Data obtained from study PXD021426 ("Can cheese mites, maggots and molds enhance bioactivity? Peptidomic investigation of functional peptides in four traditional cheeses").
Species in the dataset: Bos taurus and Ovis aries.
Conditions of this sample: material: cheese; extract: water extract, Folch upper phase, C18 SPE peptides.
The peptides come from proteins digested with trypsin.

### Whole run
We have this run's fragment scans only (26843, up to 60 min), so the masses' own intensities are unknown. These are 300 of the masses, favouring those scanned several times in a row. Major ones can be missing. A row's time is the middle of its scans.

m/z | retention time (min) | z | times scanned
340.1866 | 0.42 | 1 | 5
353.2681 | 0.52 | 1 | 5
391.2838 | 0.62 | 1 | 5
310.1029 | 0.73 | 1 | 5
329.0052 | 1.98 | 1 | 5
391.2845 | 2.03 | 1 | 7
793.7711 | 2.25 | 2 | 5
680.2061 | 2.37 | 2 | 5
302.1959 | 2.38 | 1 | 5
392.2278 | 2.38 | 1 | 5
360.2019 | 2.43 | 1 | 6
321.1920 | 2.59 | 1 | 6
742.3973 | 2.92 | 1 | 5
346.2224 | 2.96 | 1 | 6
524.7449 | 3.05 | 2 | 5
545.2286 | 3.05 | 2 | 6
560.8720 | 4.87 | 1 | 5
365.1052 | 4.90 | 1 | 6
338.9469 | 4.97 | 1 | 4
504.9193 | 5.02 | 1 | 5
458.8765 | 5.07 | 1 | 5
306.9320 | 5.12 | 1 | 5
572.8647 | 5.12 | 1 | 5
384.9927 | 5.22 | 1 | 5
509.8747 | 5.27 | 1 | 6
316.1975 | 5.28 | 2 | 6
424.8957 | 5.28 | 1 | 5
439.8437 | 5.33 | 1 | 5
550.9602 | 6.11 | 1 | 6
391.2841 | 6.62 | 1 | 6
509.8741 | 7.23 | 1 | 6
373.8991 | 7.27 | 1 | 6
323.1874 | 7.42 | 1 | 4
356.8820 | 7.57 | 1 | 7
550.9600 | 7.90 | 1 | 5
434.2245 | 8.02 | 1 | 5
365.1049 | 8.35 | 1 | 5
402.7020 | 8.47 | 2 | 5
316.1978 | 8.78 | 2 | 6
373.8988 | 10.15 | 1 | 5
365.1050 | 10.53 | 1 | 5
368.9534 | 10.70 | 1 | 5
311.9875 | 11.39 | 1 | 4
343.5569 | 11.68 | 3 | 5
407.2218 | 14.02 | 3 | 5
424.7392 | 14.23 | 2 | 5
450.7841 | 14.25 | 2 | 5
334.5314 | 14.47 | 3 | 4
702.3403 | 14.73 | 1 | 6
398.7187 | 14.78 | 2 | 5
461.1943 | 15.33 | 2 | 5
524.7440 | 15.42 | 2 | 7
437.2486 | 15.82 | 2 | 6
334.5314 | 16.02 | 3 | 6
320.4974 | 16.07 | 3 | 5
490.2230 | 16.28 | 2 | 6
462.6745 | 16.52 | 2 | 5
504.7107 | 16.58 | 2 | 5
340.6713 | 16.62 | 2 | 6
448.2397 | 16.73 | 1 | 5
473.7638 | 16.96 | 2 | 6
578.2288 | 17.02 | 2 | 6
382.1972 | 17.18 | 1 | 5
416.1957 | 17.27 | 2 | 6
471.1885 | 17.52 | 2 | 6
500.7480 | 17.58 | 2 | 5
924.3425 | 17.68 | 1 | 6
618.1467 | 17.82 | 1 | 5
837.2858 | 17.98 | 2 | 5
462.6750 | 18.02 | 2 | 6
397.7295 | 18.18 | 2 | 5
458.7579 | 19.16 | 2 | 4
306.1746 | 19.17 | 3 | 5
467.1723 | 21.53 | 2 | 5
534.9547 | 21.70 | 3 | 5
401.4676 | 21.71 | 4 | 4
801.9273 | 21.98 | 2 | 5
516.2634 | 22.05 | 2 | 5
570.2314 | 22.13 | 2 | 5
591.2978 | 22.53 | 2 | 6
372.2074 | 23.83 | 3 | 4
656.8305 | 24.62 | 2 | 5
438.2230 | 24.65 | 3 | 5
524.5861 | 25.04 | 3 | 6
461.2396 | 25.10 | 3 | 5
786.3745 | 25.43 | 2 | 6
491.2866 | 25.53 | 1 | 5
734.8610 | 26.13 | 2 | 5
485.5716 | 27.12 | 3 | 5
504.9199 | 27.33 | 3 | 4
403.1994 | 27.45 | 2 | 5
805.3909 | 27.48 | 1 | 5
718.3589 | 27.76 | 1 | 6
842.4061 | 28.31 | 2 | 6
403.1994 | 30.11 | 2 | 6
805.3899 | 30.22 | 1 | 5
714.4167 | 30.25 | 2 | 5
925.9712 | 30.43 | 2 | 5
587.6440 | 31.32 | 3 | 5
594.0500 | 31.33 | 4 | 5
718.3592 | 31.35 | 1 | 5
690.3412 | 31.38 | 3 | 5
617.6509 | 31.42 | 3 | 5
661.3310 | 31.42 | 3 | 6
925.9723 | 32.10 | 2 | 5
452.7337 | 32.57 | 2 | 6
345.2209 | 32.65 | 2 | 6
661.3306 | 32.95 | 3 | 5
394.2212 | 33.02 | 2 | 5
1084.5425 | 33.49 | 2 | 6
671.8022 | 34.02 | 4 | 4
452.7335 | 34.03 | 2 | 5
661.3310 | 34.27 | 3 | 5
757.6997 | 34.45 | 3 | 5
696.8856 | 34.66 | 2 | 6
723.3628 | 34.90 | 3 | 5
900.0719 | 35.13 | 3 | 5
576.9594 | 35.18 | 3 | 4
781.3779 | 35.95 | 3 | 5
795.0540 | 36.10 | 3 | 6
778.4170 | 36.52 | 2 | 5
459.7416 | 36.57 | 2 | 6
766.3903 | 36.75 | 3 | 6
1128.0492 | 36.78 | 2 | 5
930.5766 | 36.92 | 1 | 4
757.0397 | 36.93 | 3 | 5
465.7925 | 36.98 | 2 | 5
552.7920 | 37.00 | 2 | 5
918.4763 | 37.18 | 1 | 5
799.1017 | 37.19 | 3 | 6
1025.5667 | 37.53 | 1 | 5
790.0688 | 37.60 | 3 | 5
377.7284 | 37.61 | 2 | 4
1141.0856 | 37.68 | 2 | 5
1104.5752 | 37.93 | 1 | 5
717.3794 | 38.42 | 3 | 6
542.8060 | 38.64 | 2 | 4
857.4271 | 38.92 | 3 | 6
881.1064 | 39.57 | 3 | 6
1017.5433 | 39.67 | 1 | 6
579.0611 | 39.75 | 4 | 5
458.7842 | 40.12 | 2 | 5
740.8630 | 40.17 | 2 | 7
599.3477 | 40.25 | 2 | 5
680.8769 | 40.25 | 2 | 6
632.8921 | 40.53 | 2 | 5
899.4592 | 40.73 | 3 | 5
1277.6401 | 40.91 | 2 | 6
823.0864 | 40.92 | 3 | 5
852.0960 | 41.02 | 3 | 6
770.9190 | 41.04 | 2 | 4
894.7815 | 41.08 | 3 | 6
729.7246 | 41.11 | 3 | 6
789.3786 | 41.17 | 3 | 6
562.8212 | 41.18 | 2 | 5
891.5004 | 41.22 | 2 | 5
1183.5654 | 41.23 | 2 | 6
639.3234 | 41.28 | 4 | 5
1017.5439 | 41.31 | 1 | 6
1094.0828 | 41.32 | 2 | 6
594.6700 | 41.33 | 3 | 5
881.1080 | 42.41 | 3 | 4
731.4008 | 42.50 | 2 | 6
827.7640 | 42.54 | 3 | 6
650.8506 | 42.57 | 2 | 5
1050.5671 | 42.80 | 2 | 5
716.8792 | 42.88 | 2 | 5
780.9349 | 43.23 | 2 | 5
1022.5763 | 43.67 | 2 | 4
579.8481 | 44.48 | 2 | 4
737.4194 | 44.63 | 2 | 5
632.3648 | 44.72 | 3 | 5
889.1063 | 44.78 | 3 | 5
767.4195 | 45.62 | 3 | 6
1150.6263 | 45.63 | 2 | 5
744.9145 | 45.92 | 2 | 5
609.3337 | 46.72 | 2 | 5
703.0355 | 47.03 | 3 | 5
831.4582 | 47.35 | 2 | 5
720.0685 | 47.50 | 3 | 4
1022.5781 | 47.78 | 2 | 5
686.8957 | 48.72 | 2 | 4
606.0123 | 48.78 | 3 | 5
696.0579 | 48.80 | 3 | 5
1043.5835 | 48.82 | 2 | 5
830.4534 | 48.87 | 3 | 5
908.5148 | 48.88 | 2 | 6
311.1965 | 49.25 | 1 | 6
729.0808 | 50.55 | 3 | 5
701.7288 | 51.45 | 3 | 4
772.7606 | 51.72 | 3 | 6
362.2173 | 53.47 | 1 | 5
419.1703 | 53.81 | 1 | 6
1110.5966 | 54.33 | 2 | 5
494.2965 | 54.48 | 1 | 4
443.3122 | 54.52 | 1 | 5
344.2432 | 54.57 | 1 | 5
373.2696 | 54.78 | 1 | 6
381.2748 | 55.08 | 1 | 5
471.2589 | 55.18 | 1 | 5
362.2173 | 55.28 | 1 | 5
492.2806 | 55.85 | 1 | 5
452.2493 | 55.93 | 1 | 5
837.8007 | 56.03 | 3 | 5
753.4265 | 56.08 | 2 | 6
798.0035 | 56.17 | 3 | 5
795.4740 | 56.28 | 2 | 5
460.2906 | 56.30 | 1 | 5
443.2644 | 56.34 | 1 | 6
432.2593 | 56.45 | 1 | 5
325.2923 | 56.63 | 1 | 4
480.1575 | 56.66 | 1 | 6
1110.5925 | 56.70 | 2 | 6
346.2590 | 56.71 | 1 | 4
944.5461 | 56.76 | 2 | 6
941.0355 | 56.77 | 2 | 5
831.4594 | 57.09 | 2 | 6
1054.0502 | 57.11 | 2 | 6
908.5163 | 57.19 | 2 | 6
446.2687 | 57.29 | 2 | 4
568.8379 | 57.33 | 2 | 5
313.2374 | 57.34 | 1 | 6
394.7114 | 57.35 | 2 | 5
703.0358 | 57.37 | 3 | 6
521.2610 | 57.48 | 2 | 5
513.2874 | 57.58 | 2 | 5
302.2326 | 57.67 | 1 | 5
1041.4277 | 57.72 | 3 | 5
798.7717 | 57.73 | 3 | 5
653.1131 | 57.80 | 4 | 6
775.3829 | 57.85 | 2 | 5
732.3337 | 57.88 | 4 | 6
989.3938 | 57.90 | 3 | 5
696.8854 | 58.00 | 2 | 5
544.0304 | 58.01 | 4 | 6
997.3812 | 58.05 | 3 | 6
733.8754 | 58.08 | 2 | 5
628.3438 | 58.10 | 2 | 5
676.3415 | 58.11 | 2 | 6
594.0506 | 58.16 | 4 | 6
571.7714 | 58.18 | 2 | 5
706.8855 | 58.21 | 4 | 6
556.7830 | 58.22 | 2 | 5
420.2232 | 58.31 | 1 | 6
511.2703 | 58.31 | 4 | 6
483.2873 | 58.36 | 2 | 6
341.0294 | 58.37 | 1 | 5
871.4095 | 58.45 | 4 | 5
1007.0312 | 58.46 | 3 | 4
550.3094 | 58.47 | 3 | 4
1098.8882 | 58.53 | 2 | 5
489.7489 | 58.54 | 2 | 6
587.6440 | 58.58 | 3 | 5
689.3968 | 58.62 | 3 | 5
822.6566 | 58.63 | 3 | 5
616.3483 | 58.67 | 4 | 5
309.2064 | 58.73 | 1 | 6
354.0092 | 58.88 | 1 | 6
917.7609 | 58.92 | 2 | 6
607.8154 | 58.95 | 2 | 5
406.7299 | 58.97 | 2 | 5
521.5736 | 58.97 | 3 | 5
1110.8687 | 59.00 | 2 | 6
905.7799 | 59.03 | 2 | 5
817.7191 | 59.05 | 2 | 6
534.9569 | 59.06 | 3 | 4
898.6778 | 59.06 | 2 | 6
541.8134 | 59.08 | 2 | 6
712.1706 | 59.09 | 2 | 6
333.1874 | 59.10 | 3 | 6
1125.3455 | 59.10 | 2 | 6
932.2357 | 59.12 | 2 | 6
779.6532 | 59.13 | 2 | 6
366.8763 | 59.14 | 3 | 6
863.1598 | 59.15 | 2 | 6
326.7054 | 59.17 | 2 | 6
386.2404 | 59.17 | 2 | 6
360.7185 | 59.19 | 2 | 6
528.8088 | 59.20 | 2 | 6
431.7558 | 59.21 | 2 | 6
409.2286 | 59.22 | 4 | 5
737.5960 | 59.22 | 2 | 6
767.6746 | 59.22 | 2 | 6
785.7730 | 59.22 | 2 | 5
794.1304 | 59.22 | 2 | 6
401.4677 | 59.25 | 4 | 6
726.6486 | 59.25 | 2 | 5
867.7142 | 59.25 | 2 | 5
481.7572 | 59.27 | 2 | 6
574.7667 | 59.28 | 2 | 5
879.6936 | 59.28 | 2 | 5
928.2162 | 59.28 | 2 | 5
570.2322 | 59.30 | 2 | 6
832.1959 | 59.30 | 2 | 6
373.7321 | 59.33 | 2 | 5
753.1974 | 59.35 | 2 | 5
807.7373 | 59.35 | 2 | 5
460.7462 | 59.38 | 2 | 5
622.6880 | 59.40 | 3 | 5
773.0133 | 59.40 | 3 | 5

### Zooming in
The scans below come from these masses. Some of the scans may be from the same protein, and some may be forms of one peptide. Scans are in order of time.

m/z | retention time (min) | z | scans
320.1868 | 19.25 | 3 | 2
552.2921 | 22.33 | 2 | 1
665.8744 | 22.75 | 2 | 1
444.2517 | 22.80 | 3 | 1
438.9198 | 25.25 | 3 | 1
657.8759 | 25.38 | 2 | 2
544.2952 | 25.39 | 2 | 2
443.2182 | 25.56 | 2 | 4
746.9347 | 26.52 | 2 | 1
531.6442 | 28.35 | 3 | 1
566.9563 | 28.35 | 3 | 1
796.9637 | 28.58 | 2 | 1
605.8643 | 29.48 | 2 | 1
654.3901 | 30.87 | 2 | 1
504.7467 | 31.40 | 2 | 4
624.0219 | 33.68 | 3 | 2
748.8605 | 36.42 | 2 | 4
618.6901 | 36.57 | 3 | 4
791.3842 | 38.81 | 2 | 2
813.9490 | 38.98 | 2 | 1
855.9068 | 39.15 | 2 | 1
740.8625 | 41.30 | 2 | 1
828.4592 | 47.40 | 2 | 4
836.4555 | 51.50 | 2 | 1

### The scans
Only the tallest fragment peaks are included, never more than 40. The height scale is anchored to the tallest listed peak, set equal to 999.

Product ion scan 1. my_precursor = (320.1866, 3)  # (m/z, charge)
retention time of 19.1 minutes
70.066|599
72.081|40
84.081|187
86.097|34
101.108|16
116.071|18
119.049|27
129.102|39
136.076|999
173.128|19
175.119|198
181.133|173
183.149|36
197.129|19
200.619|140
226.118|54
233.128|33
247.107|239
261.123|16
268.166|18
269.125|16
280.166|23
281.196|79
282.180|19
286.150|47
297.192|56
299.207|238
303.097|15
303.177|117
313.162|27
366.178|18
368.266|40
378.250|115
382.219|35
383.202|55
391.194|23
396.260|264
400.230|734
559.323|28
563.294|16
Peak annotations: 175.12 y1 | 303.18 y2 | 400.23 y3 | 200.62 y3++ | 563.29 y4 | 299.21 b3 | 396.26 b4 | 559.32 b5 | 280.17 b5++ | 286.15 y2-NH3 | 382.22 y3-H2O | 383.20 y3-NH3 | 281.20 b3-H2O | 282.18 b3-NH3 | 378.25 b4-H2O | 101.11 a1 | 368.27 a4 | 197.13 internal VP | 226.12 internal PQ | 233.13 internal PY-CO | 261.12 internal PY | 268.17 internal AVP | 70.07 P immonium | 72.08 V immonium | 84.08 K-NH3 immonium | 136.08 Y immonium
Candidates, best first:
- KAVPYPQR (high)

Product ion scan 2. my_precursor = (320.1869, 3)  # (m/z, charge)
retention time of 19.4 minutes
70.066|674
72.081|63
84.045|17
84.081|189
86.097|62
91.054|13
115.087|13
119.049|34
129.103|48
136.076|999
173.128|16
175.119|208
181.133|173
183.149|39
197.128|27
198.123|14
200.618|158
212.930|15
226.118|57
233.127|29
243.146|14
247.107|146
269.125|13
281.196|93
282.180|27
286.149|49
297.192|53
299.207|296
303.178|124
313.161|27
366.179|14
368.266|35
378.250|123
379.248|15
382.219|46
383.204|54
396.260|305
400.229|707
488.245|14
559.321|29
Same precursor as scan 1 and at about the same time. Shared peaks include scan 1's b3, b4, b5, y1, y2, y3 and y3++.
Peak annotations: 175.12 y1 | 303.18 y2 | 400.23 y3 | 200.62 y3++ | 299.21 b3 | 396.26 b4 | 559.32 b5 | 286.15 y2-NH3 | 382.22 y3-H2O | 383.20 y3-NH3 | 281.20 b3-H2O | 282.18 b3-NH3 | 378.25 b4-H2O | 368.27 a4 | 197.13 internal VP | 198.12 internal PQ-CO | 226.12 internal PQ | 70.07 P immonium | 72.08 V immonium | 84.05 Q-NH3 immonium | 84.08 K-NH3 immonium | 136.08 Y immonium
Candidates, best first:
- KAVPYPQR (high)

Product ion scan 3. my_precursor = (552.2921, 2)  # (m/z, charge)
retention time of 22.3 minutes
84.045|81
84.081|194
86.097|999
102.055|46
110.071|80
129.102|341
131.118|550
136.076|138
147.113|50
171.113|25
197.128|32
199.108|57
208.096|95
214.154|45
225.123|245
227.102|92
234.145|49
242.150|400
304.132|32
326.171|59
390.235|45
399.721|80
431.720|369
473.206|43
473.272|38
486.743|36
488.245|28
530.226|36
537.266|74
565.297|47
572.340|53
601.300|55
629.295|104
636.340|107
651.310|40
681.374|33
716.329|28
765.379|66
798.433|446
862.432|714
Peak annotations: 147.11 y1 | 234.15 y2 | 390.24 y4 | 537.27 y5 | 636.34 y6 | 765.38 y7 | 862.43 y8 | 431.72 y8++ | 242.15 b2 | 129.10 y1-H2O | 473.27 y5-CH4SO | 572.34 y6-CH4SO | 798.43 y8-CH4SO | 399.72 y8-CH4SO++ | 486.74 y9-H2O++ | 225.12 b2-NH3 | 214.15 a2 | 199.11 internal PE-CO | 227.10 internal PE | 304.13 internal VM(ox)G | 326.17 internal PEV | 473.21 internal PEVM(ox) | 530.23 internal PEVM(ox)G | 629.30 internal PEVM(ox)GV | 84.05 E-H2O immonium | 84.08 K-NH3 immonium | 86.10 L/I immonium | 102.06 E immonium
Candidates, best first:
- LQPEVM(ox)GVSK (high)

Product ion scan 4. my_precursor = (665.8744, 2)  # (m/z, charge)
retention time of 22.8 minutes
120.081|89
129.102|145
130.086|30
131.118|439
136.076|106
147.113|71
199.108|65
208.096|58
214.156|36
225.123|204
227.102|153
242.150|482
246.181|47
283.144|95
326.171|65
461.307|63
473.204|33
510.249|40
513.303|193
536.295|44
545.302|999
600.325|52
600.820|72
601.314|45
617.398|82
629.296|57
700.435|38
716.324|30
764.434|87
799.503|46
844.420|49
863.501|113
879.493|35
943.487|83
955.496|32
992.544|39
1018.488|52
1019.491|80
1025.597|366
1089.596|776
Against scan 3, the neutral mass is about 227.16 Da heavier. Shared peaks include that scan's b2 and y1. Shifted by that mass: that scan's y2 to 461.31 (y4 here), y4 to 617.40 (y6 here), y5 to 764.43 (y7 here), y6 to 863.50 (y8 here), y7 to 992.54 (y9 here).
Peak annotations: 147.11 y1 | 246.18 y2 | 461.31 y4 | 617.40 y6 | 764.43 y7 | 863.50 y8 | 992.54 y9 | 1089.60 y10 | 545.30 y10++ | 242.15 b2 | 129.10 y1-H2O | 130.09 y1-NH3 | 700.44 y7-CH4SO | 799.50 y8-CH4SO | 1025.60 y10-CH4SO | 513.30 y10-CH4SO++ | 536.30 y10-H2O++ | 600.33 y11-H2O++ | 600.82 y11-NH3++ | 225.12 b2-NH3 | 214.16 a2 | 199.11 internal PE-CO | 227.10 internal PE | 326.17 internal PEV | 473.20 internal PEVM(ox) | 629.30 internal PEVM(ox)GV
Candidates, best first:
- LQPEVM(ox)GVSKVK (high)

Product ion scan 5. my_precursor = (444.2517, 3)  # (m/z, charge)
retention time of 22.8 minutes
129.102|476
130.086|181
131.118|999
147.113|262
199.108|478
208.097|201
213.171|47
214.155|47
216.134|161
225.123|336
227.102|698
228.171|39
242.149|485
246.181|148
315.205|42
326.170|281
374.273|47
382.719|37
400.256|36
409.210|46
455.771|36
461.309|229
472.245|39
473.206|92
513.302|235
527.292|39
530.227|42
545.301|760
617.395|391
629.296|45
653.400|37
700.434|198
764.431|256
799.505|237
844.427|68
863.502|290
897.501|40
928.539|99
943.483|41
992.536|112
Same neutral mass as scan 4, in a different charge state and at about the same time. Shared peaks include that scan's y1, y2, y4, y6, y7, y8, y9 and y10++.
Peak annotations: 147.11 y1 | 246.18 y2 | 374.27 y3 | 461.31 y4 | 617.40 y6 | 764.43 y7 | 382.72 y7++ | 863.50 y8 | 992.54 y9 | 545.30 y10++ | 242.15 b2 | 129.10 y1-H2O | 130.09 y1-NH3 | 228.17 y2-H2O | 700.43 y7-CH4SO | 799.51 y8-CH4SO | 928.54 y9-CH4SO | 513.30 y10-CH4SO++ | 225.12 b2-NH3 | 214.16 a2 | 199.11 internal PE-CO | 216.13 internal SK | 227.10 internal PE | 315.21 internal VSK | 326.17 internal PEV | 473.21 internal PEVM(ox) | 530.23 internal PEVM(ox)G | 629.30 internal PEVM(ox)GV
Candidates, best first:
- LQPEVM(ox)GVSKVK (high)

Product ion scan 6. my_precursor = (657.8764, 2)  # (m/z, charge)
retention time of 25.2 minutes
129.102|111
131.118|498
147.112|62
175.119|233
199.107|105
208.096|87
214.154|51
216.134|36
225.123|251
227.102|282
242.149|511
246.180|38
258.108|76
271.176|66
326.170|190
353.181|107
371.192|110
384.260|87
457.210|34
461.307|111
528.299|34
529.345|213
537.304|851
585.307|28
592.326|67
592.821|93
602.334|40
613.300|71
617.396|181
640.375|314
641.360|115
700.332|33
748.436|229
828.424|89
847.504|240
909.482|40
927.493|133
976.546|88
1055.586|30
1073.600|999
Against scan 5, the neutral mass is about 16.00 Da lighter. Recurring here: that scan's b2, y1, y2, y4 and y6. Shifted by that mass, divided by the ion's charge: scan 5's y7 to 748.44, y8 to 847.50, y9 to 976.55, y10++ to 537.30.
Peak annotations: 147.11 y1 | 246.18 y2 | 461.31 y4 | 617.40 y6 | 748.44 y7 | 847.50 y8 | 976.55 y9 | 1073.60 y10 | 537.30 y10++ | 242.15 b2 | 129.10 y1-H2O | 1055.59 y10-H2O | 528.30 y10-H2O++ | 592.33 y11-H2O++ | 592.82 y11-NH3++ | 225.12 b2-NH3 | 214.15 a2 | 199.11 internal PE-CO | 216.13 internal SK | 227.10 internal PE | 326.17 internal PEV | 457.21 internal PEVM | 613.30 internal PEVMGV
Candidates, best first:
- LQPEVMGVSKVK (high)

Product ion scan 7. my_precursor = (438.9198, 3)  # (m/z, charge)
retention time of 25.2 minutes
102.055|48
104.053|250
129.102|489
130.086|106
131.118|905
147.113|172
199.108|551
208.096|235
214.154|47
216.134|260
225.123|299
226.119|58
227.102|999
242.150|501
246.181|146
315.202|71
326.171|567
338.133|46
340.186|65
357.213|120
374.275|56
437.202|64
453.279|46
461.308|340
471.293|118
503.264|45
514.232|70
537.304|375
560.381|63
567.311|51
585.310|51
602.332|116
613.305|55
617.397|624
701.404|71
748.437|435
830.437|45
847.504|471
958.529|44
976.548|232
Same neutral mass as scan 6, in a different charge state and at about the same time. The peaks in common include scan 6's y1, y2, y4, y6, y7, y8, y9 and y10++.
Peak annotations: 147.11 y1 | 246.18 y2 | 374.28 y3 | 461.31 y4 | 560.38 y5 | 617.40 y6 | 748.44 y7 | 847.50 y8 | 976.55 y9 | 537.30 y10++ | 242.15 b2 | 567.31 b5 | 129.10 y1-H2O | 130.09 y1-NH3 | 958.53 y9-H2O | 225.12 b2-NH3 | 214.15 a2 | 199.11 internal PE-CO | 216.13 internal SK | 226.12 internal QP | 227.10 internal PE | 315.20 internal VSK | 326.17 internal PEV | 514.23 internal PEVMG | 613.31 internal PEVMGV | 102.06 E immonium | 104.05 M immonium
Candidates, best first:
- LQPEVMGVSKVK (high)

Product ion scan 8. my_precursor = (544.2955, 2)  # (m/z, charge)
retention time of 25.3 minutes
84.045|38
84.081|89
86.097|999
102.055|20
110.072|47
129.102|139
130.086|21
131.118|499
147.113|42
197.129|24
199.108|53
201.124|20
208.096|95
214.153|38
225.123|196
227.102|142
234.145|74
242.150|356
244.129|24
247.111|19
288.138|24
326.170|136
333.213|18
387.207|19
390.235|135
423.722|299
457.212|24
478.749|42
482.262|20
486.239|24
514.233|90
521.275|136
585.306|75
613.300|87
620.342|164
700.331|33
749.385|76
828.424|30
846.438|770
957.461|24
Against scan 3, the neutral mass is about 15.99 Da lighter. Recurring here: scan 3's b2, y1, y2 and y4. Shifted by that mass, divided by the ion's charge: that scan's y5 to 521.28, y6 to 620.34, y7 to 749.39, y8 to 846.44, y8++ to 423.72.
Peak annotations: 147.11 y1 | 234.15 y2 | 333.21 y3 | 390.24 y4 | 521.28 y5 | 620.34 y6 | 749.39 y7 | 846.44 y8 | 423.72 y8++ | 242.15 b2 | 129.10 y1-H2O | 130.09 y1-NH3 | 828.42 y8-H2O | 957.46 y9-NH3 | 478.75 y9-H2O++ | 225.12 b2-NH3 | 214.15 a2 | 199.11 internal PE-CO | 227.10 internal PE | 244.13 internal GVS | 288.14 internal VMG | 326.17 internal PEV | 387.21 internal VMGV | 457.21 internal PEVM | 514.23 internal PEVMG | 613.30 internal PEVMGV | 84.05 E-H2O immonium | 84.08 K-NH3 immonium | 86.10 L/I immonium | 102.06 E immonium
Candidates, best first:
- LQPEVMGVSK (high)

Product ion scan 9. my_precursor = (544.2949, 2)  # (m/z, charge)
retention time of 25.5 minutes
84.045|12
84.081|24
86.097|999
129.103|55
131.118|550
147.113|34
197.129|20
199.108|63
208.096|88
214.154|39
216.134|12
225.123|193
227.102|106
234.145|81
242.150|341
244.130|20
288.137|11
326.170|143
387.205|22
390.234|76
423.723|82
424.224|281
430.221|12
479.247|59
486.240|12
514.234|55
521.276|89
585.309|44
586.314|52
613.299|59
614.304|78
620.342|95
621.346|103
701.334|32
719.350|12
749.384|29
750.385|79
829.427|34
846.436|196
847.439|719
Same precursor as scan 8 and at about the same time. Recurring here: scan 8's y1, y2, y4, y5, y6, y7, y8 and y8++.
Peak annotations: 147.11 y1 | 234.15 y2 | 390.23 y4 | 521.28 y5 | 620.34 y6 | 749.38 y7 | 846.44 y8 | 423.72 y8++ | 242.15 b2 | 129.10 y1-H2O | 216.13 y2-H2O | 225.12 b2-NH3 | 214.15 a2 | 199.11 internal PE-CO | 227.10 internal PE | 244.13 internal GVS | 288.14 internal VMG | 326.17 internal PEV | 387.21 internal VMGV | 514.23 internal PEVMG | 613.30 internal PEVMGV | 84.05 E-H2O immonium | 84.08 K-NH3 immonium | 86.10 L/I immonium
Candidates, best first:
- LQPEVMGVSK (high)

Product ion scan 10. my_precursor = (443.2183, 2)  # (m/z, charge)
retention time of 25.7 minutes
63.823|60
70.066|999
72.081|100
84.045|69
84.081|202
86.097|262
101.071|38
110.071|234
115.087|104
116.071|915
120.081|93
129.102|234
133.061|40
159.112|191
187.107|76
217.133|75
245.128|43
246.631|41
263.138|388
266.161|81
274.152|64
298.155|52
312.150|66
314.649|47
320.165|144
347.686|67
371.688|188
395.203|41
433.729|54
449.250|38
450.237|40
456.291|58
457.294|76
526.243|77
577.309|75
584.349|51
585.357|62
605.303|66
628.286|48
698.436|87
Peak annotations: 116.07 y1 | 263.14 y2 | 266.16 b2 | 395.20 b3 | 526.24 b4 | 312.15 b5++ | 245.13 y2-H2O | 70.07 P immonium | 84.05 E-H2O immonium | 84.08 K-NH3 immonium | 110.07 H immonium | 120.08 F immonium
Candidates, best first:
- HKEMPFP (fairly high)

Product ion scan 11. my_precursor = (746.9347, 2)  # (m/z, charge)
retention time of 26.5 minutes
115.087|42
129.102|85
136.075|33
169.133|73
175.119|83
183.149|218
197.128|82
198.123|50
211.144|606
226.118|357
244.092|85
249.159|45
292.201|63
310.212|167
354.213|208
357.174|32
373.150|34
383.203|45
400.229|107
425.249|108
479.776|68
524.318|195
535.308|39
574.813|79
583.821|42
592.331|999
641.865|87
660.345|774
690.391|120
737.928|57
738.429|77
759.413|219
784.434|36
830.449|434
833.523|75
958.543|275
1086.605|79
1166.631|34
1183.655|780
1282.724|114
Compared with scan 2, the neutral mass is about 534.32 Da heavier. Shared peaks include that scan's y1 and y3. Moved by the same mass: that scan's b3 to 833.52 (b8 here).
Peak annotations: 175.12 y1 | 400.23 y3 | 660.35 y5 | 759.41 y6 | 830.45 y7 | 958.54 y8 | 479.78 y8++ | 1086.61 y9 | 1183.66 y10 | 592.33 y10++ | 1282.72 y11 | 641.87 y11++ | 690.39 y12++ | 211.14 b2 | 310.21 b3 | 833.52 b8 | 383.20 y3-NH3 | 1166.63 y10-NH3 | 583.82 y10-NH3++ | 292.20 b3-H2O | 183.15 a2 | 737.93 prec-H2O++ | 169.13 internal PV-CO | 197.13 internal PV | 198.12 internal PQ-CO | 226.12 internal PQ | 354.21 internal PQK | 425.25 internal PQKA | 524.32 internal PQKAV | 136.08 Y immonium | 738.43 prec-H2O++ M+1
Candidates, best first:
- LPVPQKAVPYPQR (high)

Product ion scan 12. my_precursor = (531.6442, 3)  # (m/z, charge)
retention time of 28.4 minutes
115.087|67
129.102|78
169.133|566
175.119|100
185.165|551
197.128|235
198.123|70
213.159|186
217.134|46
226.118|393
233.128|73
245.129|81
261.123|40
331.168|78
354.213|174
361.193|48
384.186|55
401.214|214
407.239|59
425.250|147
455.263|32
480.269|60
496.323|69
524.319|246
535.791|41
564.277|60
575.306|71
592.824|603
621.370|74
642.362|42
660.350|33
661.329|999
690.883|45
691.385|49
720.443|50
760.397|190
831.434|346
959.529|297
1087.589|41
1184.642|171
Relative to scan 11, the neutral mass is about 100.06 Da heavier. The peaks in common include that scan's y1. Shifted by that mass, divided by the ion's charge: that scan's y5 to 760.40 (y6 here), y10++ to 642.36 (y11++ here).
Peak annotations: 175.12 y1 | 401.21 y3 | 564.28 y4 | 661.33 y5 | 331.17 y5++ | 760.40 y6 | 831.43 y7 | 959.53 y8 | 480.27 y8++ | 1087.59 y9 | 1184.64 y10 | 592.82 y10++ | 642.36 y11++ | 690.88 y12++ | 213.16 b2 | 384.19 y3-NH3 | 185.17 a2 | 169.13 internal PV-CO | 197.13 internal PV | 198.12 internal PQ-CO | 226.12 internal PQ | 233.13 internal PY-CO | 261.12 internal PY | 354.21 internal PQK | 425.25 internal PQKA | 524.32 internal PQKAV | 621.37 internal PVPQKA | 691.39 y12++ M+1
Candidates, best first:
- VLPVPQKAVPYPQ(deam)R (fairly high)

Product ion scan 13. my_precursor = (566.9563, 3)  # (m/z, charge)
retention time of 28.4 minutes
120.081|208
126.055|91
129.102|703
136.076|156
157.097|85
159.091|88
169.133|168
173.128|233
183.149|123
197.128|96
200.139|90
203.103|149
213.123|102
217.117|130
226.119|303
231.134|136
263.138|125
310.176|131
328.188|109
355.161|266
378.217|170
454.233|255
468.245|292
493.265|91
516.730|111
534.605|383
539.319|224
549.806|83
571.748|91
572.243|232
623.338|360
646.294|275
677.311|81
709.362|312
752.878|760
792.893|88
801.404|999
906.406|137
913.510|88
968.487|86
Peak annotations: 378.22 y8++ | 493.27 y10++ | 549.81 y11++ | 623.34 y12++ | 709.36 y14++ | 752.88 y15++ | 801.40 y16++ | 534.61 y16+++ | 968.49 y10-NH3 | 792.89 y16-NH3++ | 120.08 F immonium
Candidates, best first:
- PPSGDFLTEGGGVRGPR (fairly high)

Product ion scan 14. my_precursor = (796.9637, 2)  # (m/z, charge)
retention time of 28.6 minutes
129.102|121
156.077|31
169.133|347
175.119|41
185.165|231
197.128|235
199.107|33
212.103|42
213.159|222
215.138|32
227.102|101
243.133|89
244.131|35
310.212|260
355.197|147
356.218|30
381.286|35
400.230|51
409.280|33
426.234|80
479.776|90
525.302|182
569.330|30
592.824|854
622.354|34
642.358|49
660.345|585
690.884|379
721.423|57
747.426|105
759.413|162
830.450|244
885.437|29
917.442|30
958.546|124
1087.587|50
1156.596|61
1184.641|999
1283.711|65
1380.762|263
Same neutral mass as scan 12, at another charge and at about the same time. A modification may sit on another residue here, which would move the fragments between the two sites. The peaks in common include that scan's b2, y1, y9, y10, y10++, y11++ and y12++.
Peak annotations: 175.12 y1 | 400.23 y3 | 660.35 y5 | 759.41 y6 | 830.45 y7 | 958.55 y8 | 479.78 y8++ | 1087.59 y9 | 1184.64 y10 | 592.82 y10++ | 1283.71 y11 | 642.36 y11++ | 1380.76 y12 | 690.88 y12++ | 747.43 y13++ | 213.16 b2 | 310.21 b3 | 409.28 b4 | 185.17 a2 | 381.29 a4 | 169.13 internal PV-CO | 197.13 internal PV | 199.11 internal PQ(deam)-CO | 227.10 internal PQ(deam) | 355.20 internal PQ(deam)K | 426.23 internal PQ(deam)KA | 525.30 internal PQ(deam)KAV | 622.35 internal PVPQ(deam)KA
Candidates, best first:
- VLPVPQ(deam)KAVPYPQR (high)

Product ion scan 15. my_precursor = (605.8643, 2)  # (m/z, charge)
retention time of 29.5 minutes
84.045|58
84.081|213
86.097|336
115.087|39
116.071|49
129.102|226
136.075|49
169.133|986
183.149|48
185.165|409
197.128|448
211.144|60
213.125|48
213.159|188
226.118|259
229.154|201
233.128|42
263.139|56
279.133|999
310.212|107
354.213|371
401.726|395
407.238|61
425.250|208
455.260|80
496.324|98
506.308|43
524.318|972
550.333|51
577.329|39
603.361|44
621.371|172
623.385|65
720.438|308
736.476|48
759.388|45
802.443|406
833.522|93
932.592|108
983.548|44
Compared with scan 12, this peptide measures about 382.20 Da lighter. Shared peaks include that scan's b2. Moved by the same mass, divided by the ion's charge: scan 12's y5 to 279.13 (y2 here), y8 to 577.33 (y5 here), y10 to 802.44 (y7 here), y10++ to 401.73 (y7++ here).
Peak annotations: 279.13 y2 | 577.33 y5 | 802.44 y7 | 401.73 y7++ | 213.16 b2 | 310.21 b3 | 833.52 b8 | 932.59 b9 | 185.17 a2 | 354.21 internal PQK | 425.25 internal PQKA | 524.32 internal PQKAV | 550.33 internal PVPQK | 621.37 internal PVPQKA | 84.05 Q-NH3 immonium | 84.08 K-NH3 immonium | 86.10 L/I immonium | 136.08 Y immonium
Candidates, best first:
- VLPVPQKAVPY (high)

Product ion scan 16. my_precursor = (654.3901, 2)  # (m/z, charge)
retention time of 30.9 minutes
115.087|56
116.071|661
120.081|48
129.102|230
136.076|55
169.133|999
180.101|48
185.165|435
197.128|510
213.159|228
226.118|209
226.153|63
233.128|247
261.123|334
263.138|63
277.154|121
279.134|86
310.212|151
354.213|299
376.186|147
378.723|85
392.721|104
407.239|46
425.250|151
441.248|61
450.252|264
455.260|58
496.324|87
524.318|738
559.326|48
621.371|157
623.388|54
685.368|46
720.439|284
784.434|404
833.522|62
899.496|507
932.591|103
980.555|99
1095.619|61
Compared with scan 15, the neutral mass is about 97.05 Da heavier. Shared peaks include scan 15's b2, b3, b8 and b9. Moved by the same mass, divided by the ion's charge: scan 15's y2 to 376.19 (y3 here), y7 to 899.50 (y8 here), y7++ to 450.25 (y8++ here).
Peak annotations: 116.07 y1 | 279.13 y2 | 376.19 y3 | 899.50 y8 | 450.25 y8++ | 1095.62 y10 | 213.16 b2 | 310.21 b3 | 833.52 b8 | 932.59 b9 | 261.12 y2-H2O | 185.17 a2 | 354.21 internal PQK | 425.25 internal PQKA | 524.32 internal PQKAV | 621.37 internal PVPQKA | 136.08 Y immonium
Candidates, best first:
- VLPVPQKAVPYP (high)

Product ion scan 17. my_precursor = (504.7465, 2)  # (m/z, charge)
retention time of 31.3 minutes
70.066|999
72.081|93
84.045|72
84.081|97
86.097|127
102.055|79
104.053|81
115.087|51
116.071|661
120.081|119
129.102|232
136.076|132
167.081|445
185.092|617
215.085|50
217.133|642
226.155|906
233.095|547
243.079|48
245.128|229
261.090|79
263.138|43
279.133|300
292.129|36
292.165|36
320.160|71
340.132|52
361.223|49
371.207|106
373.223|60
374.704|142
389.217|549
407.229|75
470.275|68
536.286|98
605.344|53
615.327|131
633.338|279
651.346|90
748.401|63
Peak annotations: 116.07 y1 | 279.13 y2 | 407.23 y3 | 651.35 y5 | 748.40 y6 | 374.70 y6++ | 261.09 b2 | 389.22 y3-H2O | 243.08 b2-H2O | 340.13 b3-H2O | 102.06 a1 | 233.10 a2 | 217.13 internal PF-CO | 226.16 internal PK | 245.13 internal PF | 292.17 internal KY | 373.22 internal FPK | 470.28 internal PFPK | 536.29 internal FPKY | 633.34 internal PFPKY | 70.07 P immonium | 84.05 E-H2O immonium | 84.08 K-NH3 immonium | 104.05 M immonium | 120.08 F immonium | 136.08 Y immonium
Candidates, best first:
- EMPFPKYP (high)

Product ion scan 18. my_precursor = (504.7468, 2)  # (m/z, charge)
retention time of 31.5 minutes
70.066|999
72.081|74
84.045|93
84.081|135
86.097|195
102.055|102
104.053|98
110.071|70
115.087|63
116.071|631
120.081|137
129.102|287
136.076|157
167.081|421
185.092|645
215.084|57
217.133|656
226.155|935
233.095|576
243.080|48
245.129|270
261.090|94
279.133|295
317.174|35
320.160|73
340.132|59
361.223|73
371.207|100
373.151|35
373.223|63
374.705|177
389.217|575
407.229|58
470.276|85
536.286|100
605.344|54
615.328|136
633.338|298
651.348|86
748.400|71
Same precursor as scan 17 and at about the same time. The peaks in common include scan 17's b2, y1, y2, y3, y5, y6 and y6++.
Peak annotations: 116.07 y1 | 279.13 y2 | 407.23 y3 | 651.35 y5 | 748.40 y6 | 374.71 y6++ | 261.09 b2 | 389.22 y3-H2O | 243.08 b2-H2O | 340.13 b3-H2O | 102.06 a1 | 233.10 a2 | 373.22 internal FPK | 470.28 internal PFPK | 536.29 internal FPKY | 633.34 internal PFPKY | 70.07 P immonium | 84.05 E-H2O immonium | 84.08 K-NH3 immonium | 104.05 M immonium | 120.08 F immonium | 136.08 Y immonium
Candidates, best first:
- EMPFPKYP (high)

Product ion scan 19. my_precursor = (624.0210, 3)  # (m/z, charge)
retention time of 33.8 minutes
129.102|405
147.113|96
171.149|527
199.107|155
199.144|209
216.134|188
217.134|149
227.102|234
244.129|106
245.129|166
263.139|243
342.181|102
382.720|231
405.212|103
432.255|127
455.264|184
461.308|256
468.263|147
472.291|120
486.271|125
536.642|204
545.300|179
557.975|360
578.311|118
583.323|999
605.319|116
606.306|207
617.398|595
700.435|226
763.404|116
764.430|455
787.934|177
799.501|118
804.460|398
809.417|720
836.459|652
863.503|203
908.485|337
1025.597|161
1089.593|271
Relative to scan 4, the neutral mass is about 539.31 Da heavier. The peaks in common include that scan's y1, y4, y6, y7, y8, y10 and y10++.
Peak annotations: 147.11 y1 | 461.31 y4 | 617.40 y6 | 764.43 y7 | 382.72 y7++ | 863.50 y8 | 432.26 y8++ | 1089.59 y10 | 545.30 y10++ | 787.93 y14++ | 836.46 y15++ | 557.98 y15+++ | 199.14 b2 | 129.10 y1-H2O | 700.44 y7-CH4SO | 799.50 y8-CH4SO | 1025.60 y10-CH4SO | 804.46 y15-CH4SO++ | 171.15 a2 | 244.13 internal GVS | 342.18 internal PPF | 455.26 internal PPFL | 486.27 internal PFLQ | 583.32 internal PPFLQ
Candidates, best first:
- VVPPFLQPEVM(ox)GVSKVK (high)

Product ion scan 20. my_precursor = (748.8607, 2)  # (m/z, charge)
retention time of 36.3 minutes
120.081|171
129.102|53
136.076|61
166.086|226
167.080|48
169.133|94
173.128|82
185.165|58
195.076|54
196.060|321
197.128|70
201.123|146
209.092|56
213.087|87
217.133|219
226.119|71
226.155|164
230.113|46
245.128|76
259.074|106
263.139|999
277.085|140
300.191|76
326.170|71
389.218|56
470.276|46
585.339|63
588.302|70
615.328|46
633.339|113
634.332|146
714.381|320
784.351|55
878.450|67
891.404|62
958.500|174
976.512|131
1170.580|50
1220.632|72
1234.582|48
Peak annotations: 166.09 y1 | 263.14 y2 | 588.30 y5 | 976.51 y8 | 1220.63 y10 | 277.09 b2 | 1234.58 b10 | 245.13 y2-H2O | 958.50 y8-H2O | 213.09 b2-CH4SO | 259.07 b2-H2O | 891.40 b7-H2O | 1170.58 b10-CH4SO | 169.13 internal PV-CO | 197.13 internal PV | 226.16 internal PK | 326.17 internal PVE | 389.22 internal PKY | 470.28 internal PFPK | 585.34 internal PKYPV | 633.34 internal PFPKY | 714.38 internal PKYPVE | 120.08 F immonium | 136.08 Y immonium
Candidates, best first:
- EM(ox)PFPKYPVEPF (fairly high)

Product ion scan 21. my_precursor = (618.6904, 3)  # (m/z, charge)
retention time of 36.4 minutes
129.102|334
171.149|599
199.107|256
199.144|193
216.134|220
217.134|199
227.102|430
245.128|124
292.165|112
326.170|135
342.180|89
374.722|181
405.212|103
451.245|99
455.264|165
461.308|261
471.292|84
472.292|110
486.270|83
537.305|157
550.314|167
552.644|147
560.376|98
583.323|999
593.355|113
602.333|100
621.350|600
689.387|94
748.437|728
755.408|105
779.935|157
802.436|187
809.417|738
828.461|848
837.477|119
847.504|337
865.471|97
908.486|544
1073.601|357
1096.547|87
Compared with scan 19, this peptide measures about 15.99 Da lighter. Recurring here: that scan's b2 and y4. Moved by the same mass, divided by the ion's charge: scan 19's y7 to 748.44, y7++ to 374.72, y8 to 847.50, y10 to 1073.60, y10++ to 537.31.
Peak annotations: 461.31 y4 | 560.38 y5 | 748.44 y7 | 374.72 y7++ | 847.50 y8 | 1073.60 y10 | 537.31 y10++ | 779.94 y14++ | 828.46 y15++ | 552.64 y15+++ | 199.14 b2 | 129.10 y1-H2O | 171.15 a2 | 326.17 internal PEV | 342.18 internal PPF | 455.26 internal PPFL | 486.27 internal PFLQ | 583.32 internal PPFLQ
Candidates, best first:
- VVPPFLQPEVMGVSKVK (fairly high)

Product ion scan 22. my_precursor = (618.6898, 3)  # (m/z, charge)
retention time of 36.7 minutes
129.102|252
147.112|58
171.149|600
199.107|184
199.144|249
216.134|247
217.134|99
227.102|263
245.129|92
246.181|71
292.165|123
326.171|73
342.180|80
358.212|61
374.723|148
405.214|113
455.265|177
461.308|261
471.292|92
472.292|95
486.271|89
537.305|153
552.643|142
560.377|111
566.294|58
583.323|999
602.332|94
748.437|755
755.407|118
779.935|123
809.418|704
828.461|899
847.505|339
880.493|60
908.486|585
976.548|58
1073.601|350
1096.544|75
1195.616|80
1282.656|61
Same precursor as scan 21 and at about the same time. The peaks in common include scan 21's y7, y7++, y8, y10, y10++, y14++, y15++ and y15+++.
Peak annotations: 147.11 y1 | 246.18 y2 | 461.31 y4 | 560.38 y5 | 748.44 y7 | 374.72 y7++ | 847.51 y8 | 976.55 y9 | 1073.60 y10 | 537.31 y10++ | 779.94 y14++ | 828.46 y15++ | 552.64 y15+++ | 199.14 b2 | 129.10 y1-H2O | 171.15 a2 | 199.11 internal PE-CO | 216.13 internal SK | 217.13 internal PF-CO | 227.10 internal PE | 245.13 internal PF | 326.17 internal PEV | 342.18 internal PPF | 358.21 internal PFL | 455.27 internal PPFL | 486.27 internal PFLQ | 583.32 internal PPFLQ
Candidates, best first:
- VVPPFLQPEVMGVSKVK (high)

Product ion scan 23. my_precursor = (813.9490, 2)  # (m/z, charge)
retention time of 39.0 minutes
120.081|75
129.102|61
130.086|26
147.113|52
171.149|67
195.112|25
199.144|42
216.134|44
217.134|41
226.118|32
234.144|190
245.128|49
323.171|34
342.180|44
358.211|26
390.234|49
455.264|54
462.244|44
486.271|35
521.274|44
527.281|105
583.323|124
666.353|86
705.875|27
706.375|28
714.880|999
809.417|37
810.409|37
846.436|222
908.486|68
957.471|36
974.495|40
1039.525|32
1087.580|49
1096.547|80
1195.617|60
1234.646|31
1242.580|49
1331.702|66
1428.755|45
Against scan 22, the neutral mass is about 227.16 Da lighter. The peaks in common include scan 22's b2 and y1. Moved by the same mass, divided by the ion's charge: that scan's y4 to 234.14 (y2 here), y7 to 521.27 (y5 here), y10 to 846.44 (y8 here), y14++ to 666.35 (y12++ here), y15++ to 714.88 (y13++ here).
Peak annotations: 147.11 y1 | 234.14 y2 | 390.23 y4 | 521.27 y5 | 846.44 y8 | 974.50 y9 | 1087.58 y10 | 1234.65 y11 | 1331.70 y12 | 666.35 y12++ | 1428.76 y13 | 714.88 y13++ | 199.14 b2 | 129.10 y1-H2O | 130.09 y1-NH3 | 216.13 y2-H2O | 957.47 y9-NH3 | 705.88 y13-H2O++ | 171.15 a2 | 195.11 internal PP | 217.13 internal PF-CO | 226.12 internal QP | 245.13 internal PF | 342.18 internal PPF | 358.21 internal PFL | 455.26 internal PPFL | 486.27 internal PFLQ | 583.32 internal PPFLQ | 120.08 F immonium | 706.38 y13-H2O++ M+1
Candidates, best first:
- VVPPFLQPEVMGVSK (high)

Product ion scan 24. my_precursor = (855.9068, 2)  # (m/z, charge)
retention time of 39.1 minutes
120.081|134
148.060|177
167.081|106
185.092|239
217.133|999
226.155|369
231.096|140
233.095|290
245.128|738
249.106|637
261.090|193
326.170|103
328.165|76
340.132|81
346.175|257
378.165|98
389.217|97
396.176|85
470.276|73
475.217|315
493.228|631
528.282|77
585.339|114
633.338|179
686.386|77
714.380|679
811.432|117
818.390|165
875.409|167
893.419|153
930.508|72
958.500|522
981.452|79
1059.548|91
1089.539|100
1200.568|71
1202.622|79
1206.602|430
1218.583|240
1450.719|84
Against scan 18, the neutral mass is about 702.32 Da heavier. Shared peaks include scan 18's b2. Shifted by that mass: scan 18's y1 to 818.39 (y7 here), y2 to 981.45 (y8 here), y6 to 1450.72 (y12 here).
Peak annotations: 148.06 y1 | 249.11 y2 | 396.18 y3 | 493.23 y4 | 818.39 y7 | 981.45 y8 | 1206.60 y10 | 1450.72 y12 | 261.09 b2 | 893.42 b7 | 1089.54 b9 | 1218.58 b10 | 231.10 y2-H2O | 378.17 y3-H2O | 475.22 y4-H2O | 340.13 b3-H2O | 875.41 b7-H2O | 1200.57 b10-H2O | 233.10 a2 | 217.13 internal PF-CO | 226.16 internal PK | 245.13 internal PF | 326.17 internal PVE | 328.17 internal PFT-H2O | 346.18 internal PFT | 389.22 internal PKY | 470.28 internal PFPK | 585.34 internal PKYPV | 633.34 internal PFPKY | 714.38 internal PKYPVE | 120.08 F immonium
Candidates, best first:
- EMPFPKYPVEPFTE (high)

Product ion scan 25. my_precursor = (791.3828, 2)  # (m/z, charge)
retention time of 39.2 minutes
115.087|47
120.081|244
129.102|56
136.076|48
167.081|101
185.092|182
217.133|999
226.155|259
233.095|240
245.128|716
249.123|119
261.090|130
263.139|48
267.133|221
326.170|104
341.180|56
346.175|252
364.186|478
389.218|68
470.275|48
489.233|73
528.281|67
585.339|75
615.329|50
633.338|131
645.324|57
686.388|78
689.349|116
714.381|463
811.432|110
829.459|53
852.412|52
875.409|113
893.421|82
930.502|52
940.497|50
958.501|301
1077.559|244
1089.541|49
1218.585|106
Compared with scan 24, this peptide measures about 129.05 Da lighter. Shared peaks include that scan's b2, b7, b9 and b10. Shifted by that mass: that scan's y3 to 267.13 (y2 here), y4 to 364.19 (y3 here), y7 to 689.35 (y6 here), y8 to 852.41 (y7 here), y10 to 1077.56 (y9 here).
Peak annotations: 267.13 y2 | 364.19 y3 | 689.35 y6 | 852.41 y7 | 1077.56 y9 | 261.09 b2 | 893.42 b7 | 1089.54 b9 | 1218.59 b10 | 249.12 y2-H2O | 346.18 y3-H2O | 875.41 b7-H2O | 233.10 a2 | 326.17 internal PVE | 389.22 internal PKY | 470.28 internal PFPK | 489.23 internal YPVE | 585.34 internal PKYPV | 633.34 internal PFPKY | 714.38 internal PKYPVE | 120.08 F immonium | 136.08 Y immonium
Candidates, best first:
- EMPFPKYPVEPFT (high)

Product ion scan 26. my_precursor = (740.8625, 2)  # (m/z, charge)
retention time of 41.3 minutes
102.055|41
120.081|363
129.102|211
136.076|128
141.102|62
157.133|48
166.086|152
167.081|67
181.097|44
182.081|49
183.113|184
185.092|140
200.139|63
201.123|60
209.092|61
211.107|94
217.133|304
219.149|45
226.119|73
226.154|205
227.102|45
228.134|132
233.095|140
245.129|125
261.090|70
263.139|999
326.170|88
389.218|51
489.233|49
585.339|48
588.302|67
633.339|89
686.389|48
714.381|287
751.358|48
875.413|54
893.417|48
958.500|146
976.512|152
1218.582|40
Against scan 20, the neutral mass is about 16.00 Da lighter. The peaks in common include that scan's y1, y2, y5 and y8. Shifted by that mass: scan 20's b2 to 261.09, b10 to 1218.58.
Peak annotations: 166.09 y1 | 263.14 y2 | 588.30 y5 | 751.36 y6 | 976.51 y8 | 261.09 b2 | 893.42 b7 | 1218.58 b10 | 245.13 y2-H2O | 958.50 y8-H2O | 875.41 b7-H2O | 102.06 a1 | 233.10 a2 | 209.09 internal EP-H2O | 226.15 internal PK | 227.10 internal EP | 326.17 internal PVE | 389.22 internal PKY | 489.23 internal YPVE | 585.34 internal PKYPV | 633.34 internal PFPKY | 714.38 internal PKYPVE | 120.08 F immonium | 136.08 Y immonium
Candidates, best first:
- EMPFPKYPVEPF (high)

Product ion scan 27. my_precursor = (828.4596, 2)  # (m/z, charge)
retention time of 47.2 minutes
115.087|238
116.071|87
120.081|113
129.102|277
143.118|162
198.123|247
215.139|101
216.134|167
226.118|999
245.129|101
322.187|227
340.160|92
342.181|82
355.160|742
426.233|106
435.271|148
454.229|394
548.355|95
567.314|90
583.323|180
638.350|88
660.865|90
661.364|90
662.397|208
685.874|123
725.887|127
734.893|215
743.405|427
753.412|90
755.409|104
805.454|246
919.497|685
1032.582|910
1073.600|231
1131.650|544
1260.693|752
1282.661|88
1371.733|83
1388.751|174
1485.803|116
Peak annotations: 1073.60 y10 | 342.18 b3 | 583.32 b5 | 755.41 b14++ | 129.10 y1-H2O | 120.08 F immonium
Candidates, best first:
- PPFLQPEVMGVSKVK (medium)

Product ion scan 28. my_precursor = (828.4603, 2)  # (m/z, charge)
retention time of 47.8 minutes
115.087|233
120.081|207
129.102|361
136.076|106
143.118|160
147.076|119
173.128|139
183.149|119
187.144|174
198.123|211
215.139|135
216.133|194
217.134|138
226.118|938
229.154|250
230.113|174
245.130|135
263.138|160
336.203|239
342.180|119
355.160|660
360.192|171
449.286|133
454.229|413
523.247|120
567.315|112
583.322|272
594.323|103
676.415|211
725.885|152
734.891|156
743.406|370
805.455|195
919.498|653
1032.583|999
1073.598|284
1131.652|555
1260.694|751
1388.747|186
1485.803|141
Peak annotations: 1073.60 y10 | 342.18 b3 | 583.32 b5 | 129.10 y1-H2O | 229.15 y2-NH3 | 120.08 F immonium
Candidates, best first:
- PPFLQPEVMGVSKVK (very low)

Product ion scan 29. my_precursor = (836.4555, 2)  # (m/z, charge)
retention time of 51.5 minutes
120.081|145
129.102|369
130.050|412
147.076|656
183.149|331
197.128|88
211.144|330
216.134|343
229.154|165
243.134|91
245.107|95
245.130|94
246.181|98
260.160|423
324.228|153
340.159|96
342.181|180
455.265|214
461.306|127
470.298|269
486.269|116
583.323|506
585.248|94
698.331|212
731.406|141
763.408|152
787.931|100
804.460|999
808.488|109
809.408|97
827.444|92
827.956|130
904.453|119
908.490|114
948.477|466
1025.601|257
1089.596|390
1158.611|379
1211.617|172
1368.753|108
Compared with scan 19, this peptide measures about 198.14 Da lighter. Recurring here: that scan's y4, y10 and y14++.
Peak annotations: 246.18 y2 | 461.31 y4 | 1089.60 y10 | 787.93 y14++ | 342.18 b3 | 455.27 b4 | 583.32 b5 | 908.49 b8 | 1211.62 b11 | 763.41 b14++ | 129.10 y1-H2O | 229.15 y2-NH3 | 1025.60 y10-CH4SO | 804.46 prec-CH4SO++ | 486.27 internal PFLQ | 120.08 F immonium
Candidates, best first:
- PPFLQPEVM(ox)GVSKVK (fairly high)

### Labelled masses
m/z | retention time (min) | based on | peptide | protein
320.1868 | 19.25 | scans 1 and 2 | KAVPYPQR | CSN2
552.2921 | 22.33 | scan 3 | LQPEVM(ox)GVSK | CSN2
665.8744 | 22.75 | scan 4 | LQPEVM(ox)GVSKVK | CSN2
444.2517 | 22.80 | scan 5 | LQPEVM(ox)GVSKVK | CSN2
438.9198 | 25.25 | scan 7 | LQPEVMGVSKVK | CSN2
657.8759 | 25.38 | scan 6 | LQPEVMGVSKVK | CSN2
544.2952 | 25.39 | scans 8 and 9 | LQPEVMGVSK | CSN2
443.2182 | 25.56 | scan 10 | HKEMPFP | CSN2
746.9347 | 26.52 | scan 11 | LPVPQKAVPYPQR | CSN2
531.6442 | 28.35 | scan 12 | VLPVPQKAVPYPQ(deam)R | CSN2
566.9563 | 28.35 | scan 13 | PPSGDFLTEGGGVRGPR | FGA
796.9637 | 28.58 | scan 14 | VLPVPQ(deam)KAVPYPQR | CSN2
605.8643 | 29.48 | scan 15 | VLPVPQKAVPY | CSN2
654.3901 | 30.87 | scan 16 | VLPVPQKAVPYP | CSN2
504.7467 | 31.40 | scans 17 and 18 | EMPFPKYP | CSN2
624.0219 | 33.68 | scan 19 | VVPPFLQPEVM(ox)GVSKVK | CSN2
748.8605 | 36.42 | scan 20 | EM(ox)PFPKYPVEPF | CSN2
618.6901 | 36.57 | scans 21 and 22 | VVPPFLQPEVMGVSKVK | CSN2
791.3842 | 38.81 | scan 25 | EMPFPKYPVEPFT | CSN2
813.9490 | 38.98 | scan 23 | VVPPFLQPEVMGVSK | CSN2
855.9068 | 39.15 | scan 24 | EMPFPKYPVEPFTE | CSN2
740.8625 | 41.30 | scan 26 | EMPFPKYPVEPF | CSN2
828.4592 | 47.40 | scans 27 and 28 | PPFLQPEVMGVSKVK (uncertain) | CSN2, if the peptide is right
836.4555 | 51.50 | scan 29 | PPFLQPEVM(ox)GVSKVK | CSN2

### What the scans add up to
- Scans 1, 2, 3, 4, 5, 6, 7, 8, 9, 10, 11, 12, 14, 15, 16, 17, 18, 19, 20, 21, 22, 23, 24, 25, 26 and 29: 15 peptides of Beta-casein (CSN2, P02666). These scans cover residues 98-114, 121-136 and 185-198 of its 224 residues. Scans 27 and 28 may belong here too.